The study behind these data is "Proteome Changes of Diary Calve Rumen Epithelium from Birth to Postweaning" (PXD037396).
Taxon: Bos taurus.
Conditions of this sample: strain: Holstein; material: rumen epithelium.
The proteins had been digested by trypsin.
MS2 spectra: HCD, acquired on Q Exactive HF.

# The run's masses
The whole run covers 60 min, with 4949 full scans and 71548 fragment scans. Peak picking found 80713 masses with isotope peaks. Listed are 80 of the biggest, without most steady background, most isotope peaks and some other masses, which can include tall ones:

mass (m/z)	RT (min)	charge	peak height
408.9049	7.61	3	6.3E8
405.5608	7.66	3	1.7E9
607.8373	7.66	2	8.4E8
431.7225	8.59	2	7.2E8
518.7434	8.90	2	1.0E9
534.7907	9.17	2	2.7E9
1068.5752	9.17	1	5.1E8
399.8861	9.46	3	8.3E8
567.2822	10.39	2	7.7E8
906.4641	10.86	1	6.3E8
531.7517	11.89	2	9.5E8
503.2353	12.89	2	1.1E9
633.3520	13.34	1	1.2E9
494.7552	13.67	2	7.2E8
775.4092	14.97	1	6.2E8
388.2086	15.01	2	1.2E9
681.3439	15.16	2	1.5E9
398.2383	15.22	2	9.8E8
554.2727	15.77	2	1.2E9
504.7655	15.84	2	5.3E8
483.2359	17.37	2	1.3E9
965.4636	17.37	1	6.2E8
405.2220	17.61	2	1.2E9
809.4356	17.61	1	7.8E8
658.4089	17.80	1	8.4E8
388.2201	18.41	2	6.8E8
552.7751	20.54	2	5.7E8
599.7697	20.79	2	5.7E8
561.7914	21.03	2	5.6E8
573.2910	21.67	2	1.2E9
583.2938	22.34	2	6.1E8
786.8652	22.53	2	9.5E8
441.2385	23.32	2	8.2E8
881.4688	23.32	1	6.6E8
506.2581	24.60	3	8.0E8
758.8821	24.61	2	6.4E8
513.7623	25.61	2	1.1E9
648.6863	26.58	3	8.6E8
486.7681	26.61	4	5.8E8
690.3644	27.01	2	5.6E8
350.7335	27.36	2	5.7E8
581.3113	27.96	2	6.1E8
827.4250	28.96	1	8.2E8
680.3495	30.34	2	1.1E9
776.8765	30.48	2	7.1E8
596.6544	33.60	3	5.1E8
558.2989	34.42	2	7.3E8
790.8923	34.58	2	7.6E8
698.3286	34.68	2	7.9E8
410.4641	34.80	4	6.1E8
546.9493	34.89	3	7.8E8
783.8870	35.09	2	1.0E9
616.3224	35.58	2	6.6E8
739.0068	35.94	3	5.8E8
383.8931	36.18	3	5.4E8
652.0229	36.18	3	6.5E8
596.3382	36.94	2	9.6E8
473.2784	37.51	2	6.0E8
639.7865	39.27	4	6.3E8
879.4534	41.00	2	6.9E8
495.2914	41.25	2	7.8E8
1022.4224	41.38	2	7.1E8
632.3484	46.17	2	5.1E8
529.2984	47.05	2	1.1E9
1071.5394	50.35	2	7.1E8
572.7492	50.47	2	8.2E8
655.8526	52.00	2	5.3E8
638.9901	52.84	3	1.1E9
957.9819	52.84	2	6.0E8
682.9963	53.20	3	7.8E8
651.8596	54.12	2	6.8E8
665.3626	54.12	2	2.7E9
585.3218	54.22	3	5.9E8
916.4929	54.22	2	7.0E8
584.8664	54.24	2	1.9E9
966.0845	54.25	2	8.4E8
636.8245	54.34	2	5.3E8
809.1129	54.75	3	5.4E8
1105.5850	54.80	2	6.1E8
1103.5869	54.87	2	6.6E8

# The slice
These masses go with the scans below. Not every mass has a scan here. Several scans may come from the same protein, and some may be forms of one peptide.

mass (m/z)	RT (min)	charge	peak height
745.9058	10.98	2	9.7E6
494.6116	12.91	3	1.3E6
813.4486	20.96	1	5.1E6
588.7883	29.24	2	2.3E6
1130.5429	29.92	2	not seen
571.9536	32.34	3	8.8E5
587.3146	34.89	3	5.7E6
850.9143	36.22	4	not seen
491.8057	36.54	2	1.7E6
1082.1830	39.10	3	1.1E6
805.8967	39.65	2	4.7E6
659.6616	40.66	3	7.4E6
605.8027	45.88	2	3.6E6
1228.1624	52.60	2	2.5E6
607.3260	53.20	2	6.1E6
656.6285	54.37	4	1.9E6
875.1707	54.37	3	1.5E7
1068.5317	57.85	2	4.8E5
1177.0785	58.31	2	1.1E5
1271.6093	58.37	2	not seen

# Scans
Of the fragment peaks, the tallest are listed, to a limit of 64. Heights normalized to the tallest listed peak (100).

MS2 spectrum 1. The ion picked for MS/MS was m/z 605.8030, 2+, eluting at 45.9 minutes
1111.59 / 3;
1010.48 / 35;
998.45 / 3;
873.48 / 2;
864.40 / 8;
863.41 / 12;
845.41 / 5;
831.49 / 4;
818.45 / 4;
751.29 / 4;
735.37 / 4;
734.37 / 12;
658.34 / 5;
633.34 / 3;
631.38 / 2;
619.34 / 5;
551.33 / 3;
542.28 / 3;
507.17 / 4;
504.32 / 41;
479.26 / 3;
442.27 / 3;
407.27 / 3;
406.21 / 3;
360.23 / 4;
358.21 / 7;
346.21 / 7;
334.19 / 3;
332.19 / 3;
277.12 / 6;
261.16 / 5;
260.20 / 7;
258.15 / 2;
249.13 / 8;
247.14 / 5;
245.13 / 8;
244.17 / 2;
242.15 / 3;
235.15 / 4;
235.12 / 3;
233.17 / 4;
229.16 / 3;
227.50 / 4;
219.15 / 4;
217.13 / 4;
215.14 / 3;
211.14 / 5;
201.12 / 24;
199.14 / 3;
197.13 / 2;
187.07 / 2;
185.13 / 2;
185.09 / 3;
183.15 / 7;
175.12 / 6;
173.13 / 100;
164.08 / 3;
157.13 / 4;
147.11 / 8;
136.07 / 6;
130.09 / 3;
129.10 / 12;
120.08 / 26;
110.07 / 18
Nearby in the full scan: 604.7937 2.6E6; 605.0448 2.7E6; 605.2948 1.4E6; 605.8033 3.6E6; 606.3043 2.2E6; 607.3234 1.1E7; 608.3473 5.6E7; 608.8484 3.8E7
Rank 1: TVFEDDPFLK
Probability: 0.99
Protein: UDP-glucuronosyltransferase (UGT1A1, A7YWD3)
Explained peaks: 147.11 = y1, 260.20 = y2, 407.27 = y3, 504.32 = y4, 619.34 = y5, 734.37 = y6, 863.41 = y7, 1010.48 = y8, 201.12 = b2, 129.10 = y1-18, 130.09 = y1-17, 173.13 = a2, 217.13 = internal-PF-28, 219.15 = internal-VF-28, 233.17 = internal-FL-28, 245.13 = internal-PF, 247.14 = internal-VF, 249.13 = internal-FE-28, 261.16 = internal-FL, 277.12 = internal-FE, 358.21 = internal-PFL, 507.17 = internal-FEDD, 120.08 = imm. F

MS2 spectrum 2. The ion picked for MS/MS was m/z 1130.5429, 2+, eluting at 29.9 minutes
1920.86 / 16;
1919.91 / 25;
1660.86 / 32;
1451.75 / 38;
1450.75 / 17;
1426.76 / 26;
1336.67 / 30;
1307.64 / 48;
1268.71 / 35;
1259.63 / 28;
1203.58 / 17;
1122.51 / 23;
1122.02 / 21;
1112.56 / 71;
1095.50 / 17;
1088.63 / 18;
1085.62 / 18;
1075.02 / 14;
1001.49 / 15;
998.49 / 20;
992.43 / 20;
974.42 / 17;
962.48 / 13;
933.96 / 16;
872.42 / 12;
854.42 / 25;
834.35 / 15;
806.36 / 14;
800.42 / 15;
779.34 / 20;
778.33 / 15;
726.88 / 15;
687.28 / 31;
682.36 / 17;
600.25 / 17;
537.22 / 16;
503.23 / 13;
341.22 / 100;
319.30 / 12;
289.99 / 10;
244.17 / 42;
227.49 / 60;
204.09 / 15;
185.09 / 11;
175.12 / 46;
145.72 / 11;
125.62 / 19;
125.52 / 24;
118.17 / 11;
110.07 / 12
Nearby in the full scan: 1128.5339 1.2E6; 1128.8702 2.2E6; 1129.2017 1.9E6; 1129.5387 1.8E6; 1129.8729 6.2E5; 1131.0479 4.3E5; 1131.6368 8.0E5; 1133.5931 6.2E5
Rank 1: METTHSFGTPSISVSTQQPPK
Probability: 0.90
Protein: LIM domain containing preferred translocation partner in lipoma (LPP, E1BMD6)
Explained peaks: 244.17 = y2, 341.22 = y3, 1268.71 = y12, 1426.76 = y14, 1660.86 = y16, 600.25 = b5, 687.28 = b6, 834.35 = b7, 992.43 = b9, 1919.91 = b18, 974.42 = b9-18, 806.36 = a7, 1122.02 = parent-17^2, 110.07 = imm. H

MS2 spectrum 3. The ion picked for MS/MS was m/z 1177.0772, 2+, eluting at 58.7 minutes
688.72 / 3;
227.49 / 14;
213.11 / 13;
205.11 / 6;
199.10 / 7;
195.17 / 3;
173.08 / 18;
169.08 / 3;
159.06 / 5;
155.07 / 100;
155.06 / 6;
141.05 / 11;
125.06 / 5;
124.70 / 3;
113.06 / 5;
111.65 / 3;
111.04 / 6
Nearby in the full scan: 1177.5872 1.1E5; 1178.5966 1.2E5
Rank 1: not identified

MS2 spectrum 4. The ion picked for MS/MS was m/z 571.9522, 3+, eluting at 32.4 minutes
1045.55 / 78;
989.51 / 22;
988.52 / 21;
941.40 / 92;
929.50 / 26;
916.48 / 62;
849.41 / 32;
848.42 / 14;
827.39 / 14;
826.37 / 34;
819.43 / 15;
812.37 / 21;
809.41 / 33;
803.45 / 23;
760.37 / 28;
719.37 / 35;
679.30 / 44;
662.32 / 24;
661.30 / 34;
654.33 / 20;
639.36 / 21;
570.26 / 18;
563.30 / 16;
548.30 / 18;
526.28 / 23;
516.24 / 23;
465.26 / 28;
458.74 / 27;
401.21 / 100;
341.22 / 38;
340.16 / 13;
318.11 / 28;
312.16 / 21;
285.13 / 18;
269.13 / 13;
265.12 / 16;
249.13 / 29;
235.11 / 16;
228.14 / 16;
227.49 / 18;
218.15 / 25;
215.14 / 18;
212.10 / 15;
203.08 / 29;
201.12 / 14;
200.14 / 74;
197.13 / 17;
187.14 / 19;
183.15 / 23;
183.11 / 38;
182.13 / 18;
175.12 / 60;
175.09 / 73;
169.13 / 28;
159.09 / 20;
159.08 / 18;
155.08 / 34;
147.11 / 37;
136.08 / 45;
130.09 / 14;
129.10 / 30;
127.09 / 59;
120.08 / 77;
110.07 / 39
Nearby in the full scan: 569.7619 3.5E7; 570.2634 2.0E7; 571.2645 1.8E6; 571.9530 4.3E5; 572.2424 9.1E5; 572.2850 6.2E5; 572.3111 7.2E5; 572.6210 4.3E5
Rank 1: HFLQQATQVNAWDR
Probability: 0.90
Protein: Nuclear pore glycoprotein p62 (NUP62, A0A3Q1M9H9)
Explained peaks: 175.12 = y1, 661.30 = y5, 760.37 = y6, 285.13 = b2, 526.28 = b4, 654.33 = b5, 110.07 = imm. H, 120.08 = imm. F, 159.09 = imm. W
Another precursor seems to contribute: AMDFYDPER [z=2] - 203.08 = b2, 318.11 = b3, 401.21 = y3, 516.24 = y4, 679.30 = y5, 826.37 = y6, 941.40 = y7

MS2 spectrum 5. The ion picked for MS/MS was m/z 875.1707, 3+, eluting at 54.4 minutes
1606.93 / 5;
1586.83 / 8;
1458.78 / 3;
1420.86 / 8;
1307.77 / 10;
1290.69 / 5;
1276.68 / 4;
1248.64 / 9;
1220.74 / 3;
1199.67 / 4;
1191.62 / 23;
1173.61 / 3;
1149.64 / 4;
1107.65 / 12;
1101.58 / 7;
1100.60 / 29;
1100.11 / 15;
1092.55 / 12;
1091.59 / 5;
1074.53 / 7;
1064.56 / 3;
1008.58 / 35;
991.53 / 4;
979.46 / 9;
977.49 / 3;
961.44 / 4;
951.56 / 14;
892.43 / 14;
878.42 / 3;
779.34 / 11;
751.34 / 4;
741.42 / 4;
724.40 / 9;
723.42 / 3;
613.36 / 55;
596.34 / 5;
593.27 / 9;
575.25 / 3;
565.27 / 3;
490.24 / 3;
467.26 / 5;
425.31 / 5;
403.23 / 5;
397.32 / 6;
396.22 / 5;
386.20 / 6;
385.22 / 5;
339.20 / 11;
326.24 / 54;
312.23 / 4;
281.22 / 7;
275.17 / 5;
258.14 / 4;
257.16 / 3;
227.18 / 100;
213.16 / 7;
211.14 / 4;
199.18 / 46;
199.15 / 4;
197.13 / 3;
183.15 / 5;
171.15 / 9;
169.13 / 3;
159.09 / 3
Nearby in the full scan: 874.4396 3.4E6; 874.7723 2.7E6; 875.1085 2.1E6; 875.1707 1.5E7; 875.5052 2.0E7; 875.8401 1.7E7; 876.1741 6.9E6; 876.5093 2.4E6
Rank 1: LLVVPVDGSHWLSLVGPLQPLQQK
Probability: 0.99
Protein: UDP-glucuronosyltransferase (UGT1A1, A7YWD3)
Explained peaks: 275.17 = y2, 403.23 = y3, 613.36 = y5, 741.42 = y6, 951.56 = y8, 1008.58 = y9, 1107.65 = y10, 1220.74 = y11, 1307.77 = y12, 1420.86 = y13, 1606.93 = y14, 1100.11 = y20^2, 1149.64 = y21^2, 227.18 = b2, 326.24 = b3, 425.31 = b4, 257.16 = y2-18, 258.14 = y2-17, 385.22 = y3-18, 386.20 = y3-17, 596.34 = y5-17, 724.40 = y6-17, 1091.59 = y20-17^2, 199.18 = a2, 397.32 = a4, 169.13 = internal-VP-28, 171.15 = internal-VV-28, 183.15 = internal-PL-28, 197.13 = internal-VP, 199.15 = internal-VV, 211.14 = internal-PL, 213.16 = internal-LV, 312.23 = internal-LVV, 339.20 = internal-PLQ, 396.22 = internal-GPLQ, 467.26 = internal-QPLQ, 593.27 = internal-PVDGSH, 159.09 = imm. W, 1100.60 = y20^2+i

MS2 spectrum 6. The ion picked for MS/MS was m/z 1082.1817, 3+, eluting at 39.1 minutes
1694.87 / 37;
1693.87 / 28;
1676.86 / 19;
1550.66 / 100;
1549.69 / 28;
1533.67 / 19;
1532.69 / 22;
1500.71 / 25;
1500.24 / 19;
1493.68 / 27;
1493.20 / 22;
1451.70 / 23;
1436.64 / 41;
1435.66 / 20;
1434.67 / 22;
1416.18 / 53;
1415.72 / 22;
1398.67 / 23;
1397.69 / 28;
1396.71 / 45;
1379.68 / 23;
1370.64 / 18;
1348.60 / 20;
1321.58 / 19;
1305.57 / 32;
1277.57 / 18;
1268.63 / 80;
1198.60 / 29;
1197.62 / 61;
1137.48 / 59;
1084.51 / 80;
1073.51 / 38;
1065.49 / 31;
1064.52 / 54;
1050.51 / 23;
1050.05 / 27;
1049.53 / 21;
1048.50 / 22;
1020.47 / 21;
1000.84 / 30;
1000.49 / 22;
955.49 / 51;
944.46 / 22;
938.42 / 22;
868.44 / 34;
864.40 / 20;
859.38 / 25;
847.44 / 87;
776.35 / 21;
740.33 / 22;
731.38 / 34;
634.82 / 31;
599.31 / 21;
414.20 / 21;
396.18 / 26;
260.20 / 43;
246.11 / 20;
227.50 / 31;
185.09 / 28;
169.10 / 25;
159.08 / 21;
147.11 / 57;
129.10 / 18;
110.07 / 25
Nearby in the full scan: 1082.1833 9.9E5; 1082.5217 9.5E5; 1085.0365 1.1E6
Rank 1: TGSPAPSADHVQEASDPSLQALESHQDDILK via the M+1 peak
Probability: 0.85
Protein: Aminoacyl tRNA synthase complex-interacting multifunctional protein 2 (AIMP2, Q0II26)
Explained peaks: 147.11 = y1, 260.20 = y2, 731.38 = y6, 868.44 = y7, 955.49 = y8, 1084.51 = y9, 1197.62 = y10, 599.31 = y10^2, 1268.63 = y11, 634.82 = y11^2, 1396.71 = y12, 1693.87 = y15, 847.44 = y15^2, 1048.50 = y19^2, 159.08 = b2, 246.11 = b3, 414.20 = b5, 1020.47 = b11, 1277.57 = b13, 1348.60 = b14, 1435.66 = b15, 1550.66 = b16, 129.10 = y1-18, 1379.68 = y12-17, 1676.86 = y15-17, 396.18 = b5-18, 1532.69 = b16-18, 1533.67 = b16-17, 859.38 = b18-17^2, 169.10 = internal-PA, 185.09 = internal-SP, 110.07 = imm. H, 1694.87 = y15+i

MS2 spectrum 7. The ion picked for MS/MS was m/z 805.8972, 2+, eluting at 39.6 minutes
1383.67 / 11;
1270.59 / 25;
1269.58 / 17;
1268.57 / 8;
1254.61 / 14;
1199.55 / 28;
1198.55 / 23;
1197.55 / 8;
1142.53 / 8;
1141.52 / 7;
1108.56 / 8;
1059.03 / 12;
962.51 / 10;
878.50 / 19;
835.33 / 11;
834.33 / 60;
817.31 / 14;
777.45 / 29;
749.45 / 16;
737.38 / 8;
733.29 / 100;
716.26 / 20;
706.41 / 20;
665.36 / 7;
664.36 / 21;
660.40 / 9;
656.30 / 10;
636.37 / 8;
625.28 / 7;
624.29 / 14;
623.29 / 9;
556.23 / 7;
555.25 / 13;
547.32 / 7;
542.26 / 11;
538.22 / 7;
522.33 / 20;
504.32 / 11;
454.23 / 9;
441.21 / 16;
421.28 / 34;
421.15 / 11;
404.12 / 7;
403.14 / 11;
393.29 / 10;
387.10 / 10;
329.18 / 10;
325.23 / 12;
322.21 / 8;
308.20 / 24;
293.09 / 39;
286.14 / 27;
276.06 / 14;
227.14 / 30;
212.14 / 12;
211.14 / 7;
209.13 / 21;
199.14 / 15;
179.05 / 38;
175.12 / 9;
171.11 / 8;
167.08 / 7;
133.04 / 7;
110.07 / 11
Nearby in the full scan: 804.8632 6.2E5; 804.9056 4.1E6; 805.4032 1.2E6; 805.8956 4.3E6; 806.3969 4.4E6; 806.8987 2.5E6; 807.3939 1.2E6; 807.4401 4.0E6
Rank 1: LGDAPPLITPGSAQNC[Carbamidomethyl]
Probability: 0.99
Protein: FXYD domain-containing ion transport regulator (FXYD3, A0ABI0P291)
Explained peaks: 179.05 = y1, 293.09 = y2, 421.15 = y3, 733.29 = y7, 834.33 = y8, 1254.61 = y12, 171.11 = b2, 286.14 = b3, 454.23 = b5, 664.36 = b7, 777.45 = b8, 878.50 = b9, 276.06 = y2-17, 403.14 = y3-18, 404.12 = y3-17, 716.26 = y7-17, 817.31 = y8-17, 636.37 = a7, 749.45 = a8, 211.14 = internal-PL, 308.20 = internal-PPL, 421.28 = internal-PPLI, 441.21 = internal-PGSAQ, 522.33 = internal-PPLIT, 555.25 = internal-PGSAQN, 133.04 = imm. C(cam)

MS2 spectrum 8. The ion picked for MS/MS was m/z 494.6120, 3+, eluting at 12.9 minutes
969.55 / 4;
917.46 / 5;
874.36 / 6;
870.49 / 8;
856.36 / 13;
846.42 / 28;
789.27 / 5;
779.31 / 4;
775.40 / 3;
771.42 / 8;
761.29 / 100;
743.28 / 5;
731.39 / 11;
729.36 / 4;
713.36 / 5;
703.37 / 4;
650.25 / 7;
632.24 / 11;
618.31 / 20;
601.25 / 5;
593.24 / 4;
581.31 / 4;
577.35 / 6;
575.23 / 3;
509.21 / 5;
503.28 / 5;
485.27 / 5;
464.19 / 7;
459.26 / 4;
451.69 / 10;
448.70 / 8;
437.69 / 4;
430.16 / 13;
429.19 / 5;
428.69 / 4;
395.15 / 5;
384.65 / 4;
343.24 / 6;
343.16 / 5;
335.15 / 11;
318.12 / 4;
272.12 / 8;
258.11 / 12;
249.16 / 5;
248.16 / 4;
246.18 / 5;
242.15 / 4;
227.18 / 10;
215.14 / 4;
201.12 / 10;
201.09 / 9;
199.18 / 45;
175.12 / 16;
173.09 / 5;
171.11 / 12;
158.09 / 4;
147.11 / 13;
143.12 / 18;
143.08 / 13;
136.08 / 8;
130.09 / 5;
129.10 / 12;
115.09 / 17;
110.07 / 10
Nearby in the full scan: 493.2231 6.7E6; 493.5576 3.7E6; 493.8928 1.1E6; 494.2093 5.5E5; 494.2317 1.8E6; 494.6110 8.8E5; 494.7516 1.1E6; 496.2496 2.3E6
Rank 1: AVAEAAVVGHPHPVK
Probability: 0.99
Protein: Propionate--CoA ligase (ACSS2, A0A3Q1MB37)
Explained peaks: 147.11 = y1, 246.18 = y2, 343.24 = y3, 577.35 = y5, 771.42 = y7, 870.49 = y8, 969.55 = y9, 171.11 = b2, 242.15 = b3, 129.10 = y1-18, 130.09 = y1-17, 143.12 = a2, 110.07 = imm. H

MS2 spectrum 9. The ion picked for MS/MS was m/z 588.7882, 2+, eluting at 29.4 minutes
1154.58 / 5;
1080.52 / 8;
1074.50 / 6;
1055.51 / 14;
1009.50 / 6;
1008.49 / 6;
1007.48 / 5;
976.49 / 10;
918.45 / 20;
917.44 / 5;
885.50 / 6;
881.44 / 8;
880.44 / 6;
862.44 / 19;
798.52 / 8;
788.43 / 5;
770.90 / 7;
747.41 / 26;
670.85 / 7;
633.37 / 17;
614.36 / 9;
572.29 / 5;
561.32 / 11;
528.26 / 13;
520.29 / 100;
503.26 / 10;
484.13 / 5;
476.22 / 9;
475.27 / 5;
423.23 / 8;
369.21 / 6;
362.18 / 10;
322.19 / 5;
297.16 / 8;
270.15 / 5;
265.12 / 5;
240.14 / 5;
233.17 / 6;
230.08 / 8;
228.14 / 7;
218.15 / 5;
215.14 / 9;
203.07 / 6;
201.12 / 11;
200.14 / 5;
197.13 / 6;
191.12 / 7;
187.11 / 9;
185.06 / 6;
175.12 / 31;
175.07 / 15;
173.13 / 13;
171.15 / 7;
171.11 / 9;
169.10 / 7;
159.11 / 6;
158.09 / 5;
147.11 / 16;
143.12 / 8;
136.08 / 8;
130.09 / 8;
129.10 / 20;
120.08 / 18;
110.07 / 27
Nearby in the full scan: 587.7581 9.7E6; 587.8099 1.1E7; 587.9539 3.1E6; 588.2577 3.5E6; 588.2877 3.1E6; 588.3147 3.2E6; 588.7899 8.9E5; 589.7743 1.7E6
Rank 1: KEGFTFEYR
Probability: 0.60
Protein: CCR4-NOT transcription complex subunit 3 (CNOT3, E1BCS1), if the peptide is right
Explained peaks: 175.12 = y1, 158.09 = y1-17, 240.14 = b2-18, 297.16 = b3-18, 120.08 = imm. F, 136.08 = imm. Y

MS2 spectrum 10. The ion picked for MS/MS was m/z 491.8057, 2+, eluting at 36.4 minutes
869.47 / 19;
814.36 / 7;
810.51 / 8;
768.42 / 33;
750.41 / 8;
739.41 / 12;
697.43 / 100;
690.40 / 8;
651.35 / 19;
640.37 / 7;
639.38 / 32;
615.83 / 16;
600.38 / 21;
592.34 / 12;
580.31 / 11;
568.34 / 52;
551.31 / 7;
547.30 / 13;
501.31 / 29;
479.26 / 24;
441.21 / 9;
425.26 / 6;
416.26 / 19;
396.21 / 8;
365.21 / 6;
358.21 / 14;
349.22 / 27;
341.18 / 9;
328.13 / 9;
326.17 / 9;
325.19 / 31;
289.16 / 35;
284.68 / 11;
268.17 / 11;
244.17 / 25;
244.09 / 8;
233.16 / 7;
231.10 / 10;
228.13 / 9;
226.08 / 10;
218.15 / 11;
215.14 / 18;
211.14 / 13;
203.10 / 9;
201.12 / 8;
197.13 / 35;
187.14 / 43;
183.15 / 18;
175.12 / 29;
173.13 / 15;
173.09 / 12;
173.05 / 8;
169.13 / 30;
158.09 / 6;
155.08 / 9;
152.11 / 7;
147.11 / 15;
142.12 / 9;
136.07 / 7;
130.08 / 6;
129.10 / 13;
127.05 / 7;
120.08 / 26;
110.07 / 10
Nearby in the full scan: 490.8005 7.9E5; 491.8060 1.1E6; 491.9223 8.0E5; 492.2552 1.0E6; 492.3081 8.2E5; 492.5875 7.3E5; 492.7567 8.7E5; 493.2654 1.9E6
Rank 1: ATLPVVNLR
Probability: 0.99
Protein: Collagen type XVIII alpha 1 chain (COL18A1, F1N6W9)
Explained peaks: 175.12 = y1, 501.31 = y4, 600.38 = y5, 697.43 = y6, 349.22 = y6^2, 810.51 = y7, 173.09 = b2, 158.09 = y1-17, 155.08 = b2-18, 268.17 = b3-18, 365.21 = b4-18

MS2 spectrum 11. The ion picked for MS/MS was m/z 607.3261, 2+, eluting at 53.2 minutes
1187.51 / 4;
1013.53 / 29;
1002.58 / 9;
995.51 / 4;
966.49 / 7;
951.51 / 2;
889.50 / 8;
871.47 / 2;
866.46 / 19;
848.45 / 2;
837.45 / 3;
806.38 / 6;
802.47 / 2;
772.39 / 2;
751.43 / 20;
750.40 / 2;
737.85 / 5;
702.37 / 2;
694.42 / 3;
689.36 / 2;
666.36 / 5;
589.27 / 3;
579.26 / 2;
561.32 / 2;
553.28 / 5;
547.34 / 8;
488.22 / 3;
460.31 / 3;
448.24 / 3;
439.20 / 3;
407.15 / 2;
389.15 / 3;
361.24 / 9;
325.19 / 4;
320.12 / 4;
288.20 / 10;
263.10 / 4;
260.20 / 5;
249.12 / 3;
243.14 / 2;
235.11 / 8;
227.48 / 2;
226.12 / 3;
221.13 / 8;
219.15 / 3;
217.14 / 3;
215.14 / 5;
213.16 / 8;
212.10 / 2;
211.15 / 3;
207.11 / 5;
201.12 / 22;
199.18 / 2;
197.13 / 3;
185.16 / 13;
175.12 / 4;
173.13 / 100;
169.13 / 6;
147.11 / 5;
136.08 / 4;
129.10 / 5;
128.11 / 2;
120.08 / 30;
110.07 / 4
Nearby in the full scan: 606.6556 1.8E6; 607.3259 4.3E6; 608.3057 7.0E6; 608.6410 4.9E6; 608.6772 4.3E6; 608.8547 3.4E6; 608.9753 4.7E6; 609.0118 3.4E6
Rank 1: SIFN[Deamidated]GFSVTLK
Probability: 0.99
Protein: Solute carrier family 25 member 3 (SLC25A3, P12234)
Explained peaks: 147.11 = y1, 260.20 = y2, 361.24 = y3, 460.31 = y4, 547.34 = y5, 694.42 = y6, 751.43 = y7, 866.46 = y8, 1013.53 = y9, 201.12 = b2, 129.10 = y1-18, 848.45 = y8-18, 995.51 = y9-18, 173.13 = a2, 197.13 = internal-TL-18, 207.11 = internal-FS-28, 215.14 = internal-TL, 235.11 = internal-FS, 263.10 = internal-FN[Deamidated], 320.12 = internal-FN[Deamidated]G, 407.15 = internal-N[Deamidated]GFS, 120.08 = imm. F

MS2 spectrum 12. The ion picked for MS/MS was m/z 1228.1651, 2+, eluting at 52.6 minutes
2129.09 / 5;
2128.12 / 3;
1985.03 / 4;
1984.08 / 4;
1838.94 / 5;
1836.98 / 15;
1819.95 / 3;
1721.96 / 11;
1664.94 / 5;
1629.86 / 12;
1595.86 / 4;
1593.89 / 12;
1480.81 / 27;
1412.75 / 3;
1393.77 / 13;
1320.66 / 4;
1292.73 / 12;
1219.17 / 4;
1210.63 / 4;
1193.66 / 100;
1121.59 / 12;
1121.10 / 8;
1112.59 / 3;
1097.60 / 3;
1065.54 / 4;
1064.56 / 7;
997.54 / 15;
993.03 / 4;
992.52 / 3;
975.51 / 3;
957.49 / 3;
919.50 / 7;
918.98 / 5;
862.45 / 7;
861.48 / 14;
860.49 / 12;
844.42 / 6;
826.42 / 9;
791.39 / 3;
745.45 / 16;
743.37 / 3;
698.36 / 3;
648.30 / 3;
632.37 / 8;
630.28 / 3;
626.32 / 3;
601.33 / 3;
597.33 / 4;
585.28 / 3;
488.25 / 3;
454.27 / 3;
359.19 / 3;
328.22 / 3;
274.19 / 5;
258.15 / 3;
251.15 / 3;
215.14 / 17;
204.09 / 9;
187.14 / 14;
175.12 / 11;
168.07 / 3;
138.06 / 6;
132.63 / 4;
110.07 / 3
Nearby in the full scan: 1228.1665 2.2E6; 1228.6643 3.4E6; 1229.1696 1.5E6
Rank 1: TIIGSFN[Deamidated]GALSTVPVHDLGSTVIR
Probability: 0.99
Protein: Acetyl-CoA acetyltransferase 2 (ACAT2, Q17QI3)
Explained peaks: 175.12 = y1, 632.37 = y6, 745.45 = y7, 860.49 = y8, 997.54 = y9, 1193.66 = y11, 1292.73 = y12, 1393.77 = y13, 1480.81 = y14, 1593.89 = y15, 1664.94 = y16, 1721.96 = y17, 861.48 = y17^2, 1836.98 = y18, 918.98 = y18^2, 1984.08 = y19, 992.52 = y19^2, 2128.12 = y21, 1064.56 = y21^2, 1121.10 = y22^2, 215.14 = b2, 328.22 = b3, 791.39 = b8, 975.51 = b10, 1595.86 = b16, 1819.95 = y18-17, 1112.59 = y22-17^2, 454.27 = b5-18, 601.33 = b6-18, 844.42 = b9-18, 957.49 = b10-18, 187.14 = a2, 1219.17 = parent-18^2, 258.15 = internal-IGS, 359.19 = internal-LGST, 110.07 = imm. H, 993.03 = y19^2+i, 1121.59 = y22^2+i

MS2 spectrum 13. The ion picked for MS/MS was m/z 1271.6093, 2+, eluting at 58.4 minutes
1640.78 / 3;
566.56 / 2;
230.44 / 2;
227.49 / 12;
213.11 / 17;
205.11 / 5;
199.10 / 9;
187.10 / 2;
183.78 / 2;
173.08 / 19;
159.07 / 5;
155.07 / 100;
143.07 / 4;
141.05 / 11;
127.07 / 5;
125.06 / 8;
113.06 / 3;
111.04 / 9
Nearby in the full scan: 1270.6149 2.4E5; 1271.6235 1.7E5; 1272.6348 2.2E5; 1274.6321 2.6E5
Rank 1: no reliable match

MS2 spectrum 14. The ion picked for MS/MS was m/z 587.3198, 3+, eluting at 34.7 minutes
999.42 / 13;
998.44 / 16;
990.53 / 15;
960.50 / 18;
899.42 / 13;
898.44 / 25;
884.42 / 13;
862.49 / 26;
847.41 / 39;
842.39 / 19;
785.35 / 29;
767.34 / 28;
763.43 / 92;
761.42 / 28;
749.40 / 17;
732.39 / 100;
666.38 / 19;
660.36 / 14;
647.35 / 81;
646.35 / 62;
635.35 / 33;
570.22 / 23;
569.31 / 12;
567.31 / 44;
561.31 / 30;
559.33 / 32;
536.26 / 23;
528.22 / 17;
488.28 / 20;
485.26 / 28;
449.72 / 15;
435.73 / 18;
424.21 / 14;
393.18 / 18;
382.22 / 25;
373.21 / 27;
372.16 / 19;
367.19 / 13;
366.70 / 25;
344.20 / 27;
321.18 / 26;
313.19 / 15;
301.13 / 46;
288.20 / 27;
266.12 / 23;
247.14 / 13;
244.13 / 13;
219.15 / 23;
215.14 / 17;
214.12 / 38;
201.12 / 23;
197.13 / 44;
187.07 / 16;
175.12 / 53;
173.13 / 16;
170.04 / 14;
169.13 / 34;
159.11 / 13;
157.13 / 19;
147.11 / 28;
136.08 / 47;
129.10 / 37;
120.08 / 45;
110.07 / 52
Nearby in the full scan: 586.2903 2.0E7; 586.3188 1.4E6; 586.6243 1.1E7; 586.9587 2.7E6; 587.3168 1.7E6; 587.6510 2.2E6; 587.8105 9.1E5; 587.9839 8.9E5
Rank 1: AGHFDKEIVPVFVSSK
Probability: 0.99
Protein: Acetyl-CoA acetyltransferase 2 (ACAT2, Q17QI3)
Explained peaks: 147.11 = y1, 321.18 = y3, 567.31 = y5, 666.38 = y6, 763.43 = y7, 382.22 = y7^2, 266.12 = b3, 528.22 = b5, 785.35 = b7, 393.18 = b7^2, 898.44 = b8, 449.72 = b8^2, 129.10 = y1-18, 767.34 = b7-18, 344.20 = internal-PVF, 110.07 = imm. H, 120.08 = imm. F

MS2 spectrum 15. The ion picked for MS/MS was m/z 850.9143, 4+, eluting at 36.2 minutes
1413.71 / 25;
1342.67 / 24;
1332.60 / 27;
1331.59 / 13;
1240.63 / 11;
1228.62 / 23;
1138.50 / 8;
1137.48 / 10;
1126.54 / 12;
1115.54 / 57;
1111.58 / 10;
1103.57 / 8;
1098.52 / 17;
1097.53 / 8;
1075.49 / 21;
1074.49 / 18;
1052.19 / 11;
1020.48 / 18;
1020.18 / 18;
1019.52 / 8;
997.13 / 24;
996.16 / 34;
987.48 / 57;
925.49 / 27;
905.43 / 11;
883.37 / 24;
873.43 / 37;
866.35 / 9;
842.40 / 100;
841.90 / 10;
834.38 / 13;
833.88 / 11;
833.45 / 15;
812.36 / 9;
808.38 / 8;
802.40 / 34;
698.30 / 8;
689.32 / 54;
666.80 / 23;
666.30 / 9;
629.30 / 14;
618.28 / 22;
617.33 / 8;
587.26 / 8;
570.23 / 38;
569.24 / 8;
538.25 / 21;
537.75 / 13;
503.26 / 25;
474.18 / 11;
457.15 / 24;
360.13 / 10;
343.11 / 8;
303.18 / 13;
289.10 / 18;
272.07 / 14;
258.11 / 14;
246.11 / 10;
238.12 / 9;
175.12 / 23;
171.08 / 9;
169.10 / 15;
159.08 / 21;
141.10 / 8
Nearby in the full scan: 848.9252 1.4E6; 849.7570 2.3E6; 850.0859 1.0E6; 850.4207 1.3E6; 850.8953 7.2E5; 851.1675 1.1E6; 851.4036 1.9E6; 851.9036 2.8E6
Rank 1: TGSPAPSADHVQEASDPSLQALESHQDDILKR via the M+1 peak
Probability: 0.85
Protein: Aminoacyl tRNA synthase complex-interacting multifunctional protein 2 (AIMP2, Q0II26)
Explained peaks: 175.12 = y1, 1111.58 = y9, 1240.63 = y10, 833.45 = y14^2, 925.49 = y16^2, 617.33 = y16^3, 1126.54 = y20^2, 996.16 = y27^3, 1052.19 = y29^3, 159.08 = b2, 246.11 = b3, 1020.48 = b11, 1331.59 = b14-17, 666.30 = b14-17^2, 666.80 = b14-17^2+i, 1332.60 = b14-17+i

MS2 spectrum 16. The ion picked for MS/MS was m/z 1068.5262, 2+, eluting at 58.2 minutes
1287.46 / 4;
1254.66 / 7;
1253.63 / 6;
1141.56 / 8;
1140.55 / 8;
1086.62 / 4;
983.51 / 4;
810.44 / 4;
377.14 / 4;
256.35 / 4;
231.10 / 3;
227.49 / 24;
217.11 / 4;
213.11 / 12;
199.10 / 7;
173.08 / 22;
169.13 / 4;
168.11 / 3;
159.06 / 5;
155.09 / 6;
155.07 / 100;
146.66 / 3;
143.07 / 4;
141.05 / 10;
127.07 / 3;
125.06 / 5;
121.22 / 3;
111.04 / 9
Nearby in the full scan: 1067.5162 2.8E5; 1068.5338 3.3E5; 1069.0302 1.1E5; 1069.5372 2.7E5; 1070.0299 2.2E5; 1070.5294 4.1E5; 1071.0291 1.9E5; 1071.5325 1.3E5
Rank 1: no reliable match

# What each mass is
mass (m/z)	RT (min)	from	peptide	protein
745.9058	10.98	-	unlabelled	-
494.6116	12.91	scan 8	AVAEAAVVGHPHPVK	ACSS2
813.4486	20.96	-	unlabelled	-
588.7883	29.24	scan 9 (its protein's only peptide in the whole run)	KEGFTFEYR (uncertain)	CNOT3, if the peptide is right (rests on one peptide)
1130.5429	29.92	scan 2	METTHSFGTPSISVSTQQPPK	LPP
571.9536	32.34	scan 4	HFLQQATQVNAWDR	NUP62
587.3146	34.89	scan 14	AGHFDKEIVPVFVSSK	ACAT2
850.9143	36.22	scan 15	TGSPAPSADHVQEASDPSLQALESHQDDILKR via the M+1 peak	AIMP2
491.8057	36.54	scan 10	ATLPVVNLR	COL18A1
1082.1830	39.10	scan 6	TGSPAPSADHVQEASDPSLQALESHQDDILK via the M+1 peak	AIMP2
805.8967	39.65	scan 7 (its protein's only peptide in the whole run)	LGDAPPLITPGSAQNC[Carbamidomethyl]	FXYD3 (rests on one peptide)
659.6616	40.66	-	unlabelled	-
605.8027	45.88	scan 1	TVFEDDPFLK	UGT1A1
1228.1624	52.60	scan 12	TIIGSFN[Deamidated]GALSTVPVHDLGSTVIR	ACAT2
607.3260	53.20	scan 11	SIFN[Deamidated]GFSVTLK	SLC25A3
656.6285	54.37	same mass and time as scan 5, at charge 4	LLVVPVDGSHWLSLVGPLQPLQQK	UGT1A1
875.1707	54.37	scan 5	LLVVPVDGSHWLSLVGPLQPLQQK	UGT1A1
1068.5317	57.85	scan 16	unlabelled	-
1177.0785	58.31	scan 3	unlabelled	-
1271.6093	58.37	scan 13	unlabelled	-

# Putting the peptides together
- Scans 1 and 5: 2 peptides of UDP-glucuronosyltransferase (UGT1A1, A7YWD3). These scans cover residues 30-53 and 98-107 of its 533 residues.
- Scans 6 and 15: 2 peptides of Aminoacyl tRNA synthase complex-interacting multifunctional protein 2 (AIMP2, Q0II26). These scans cover residues 34-65 of its 320 residues.
- Scans 12 and 14: 2 peptides of Acetyl-CoA acetyltransferase 2 (ACAT2, Q17QI3). These scans cover residues 16-39 and 195-210 of its 397 residues.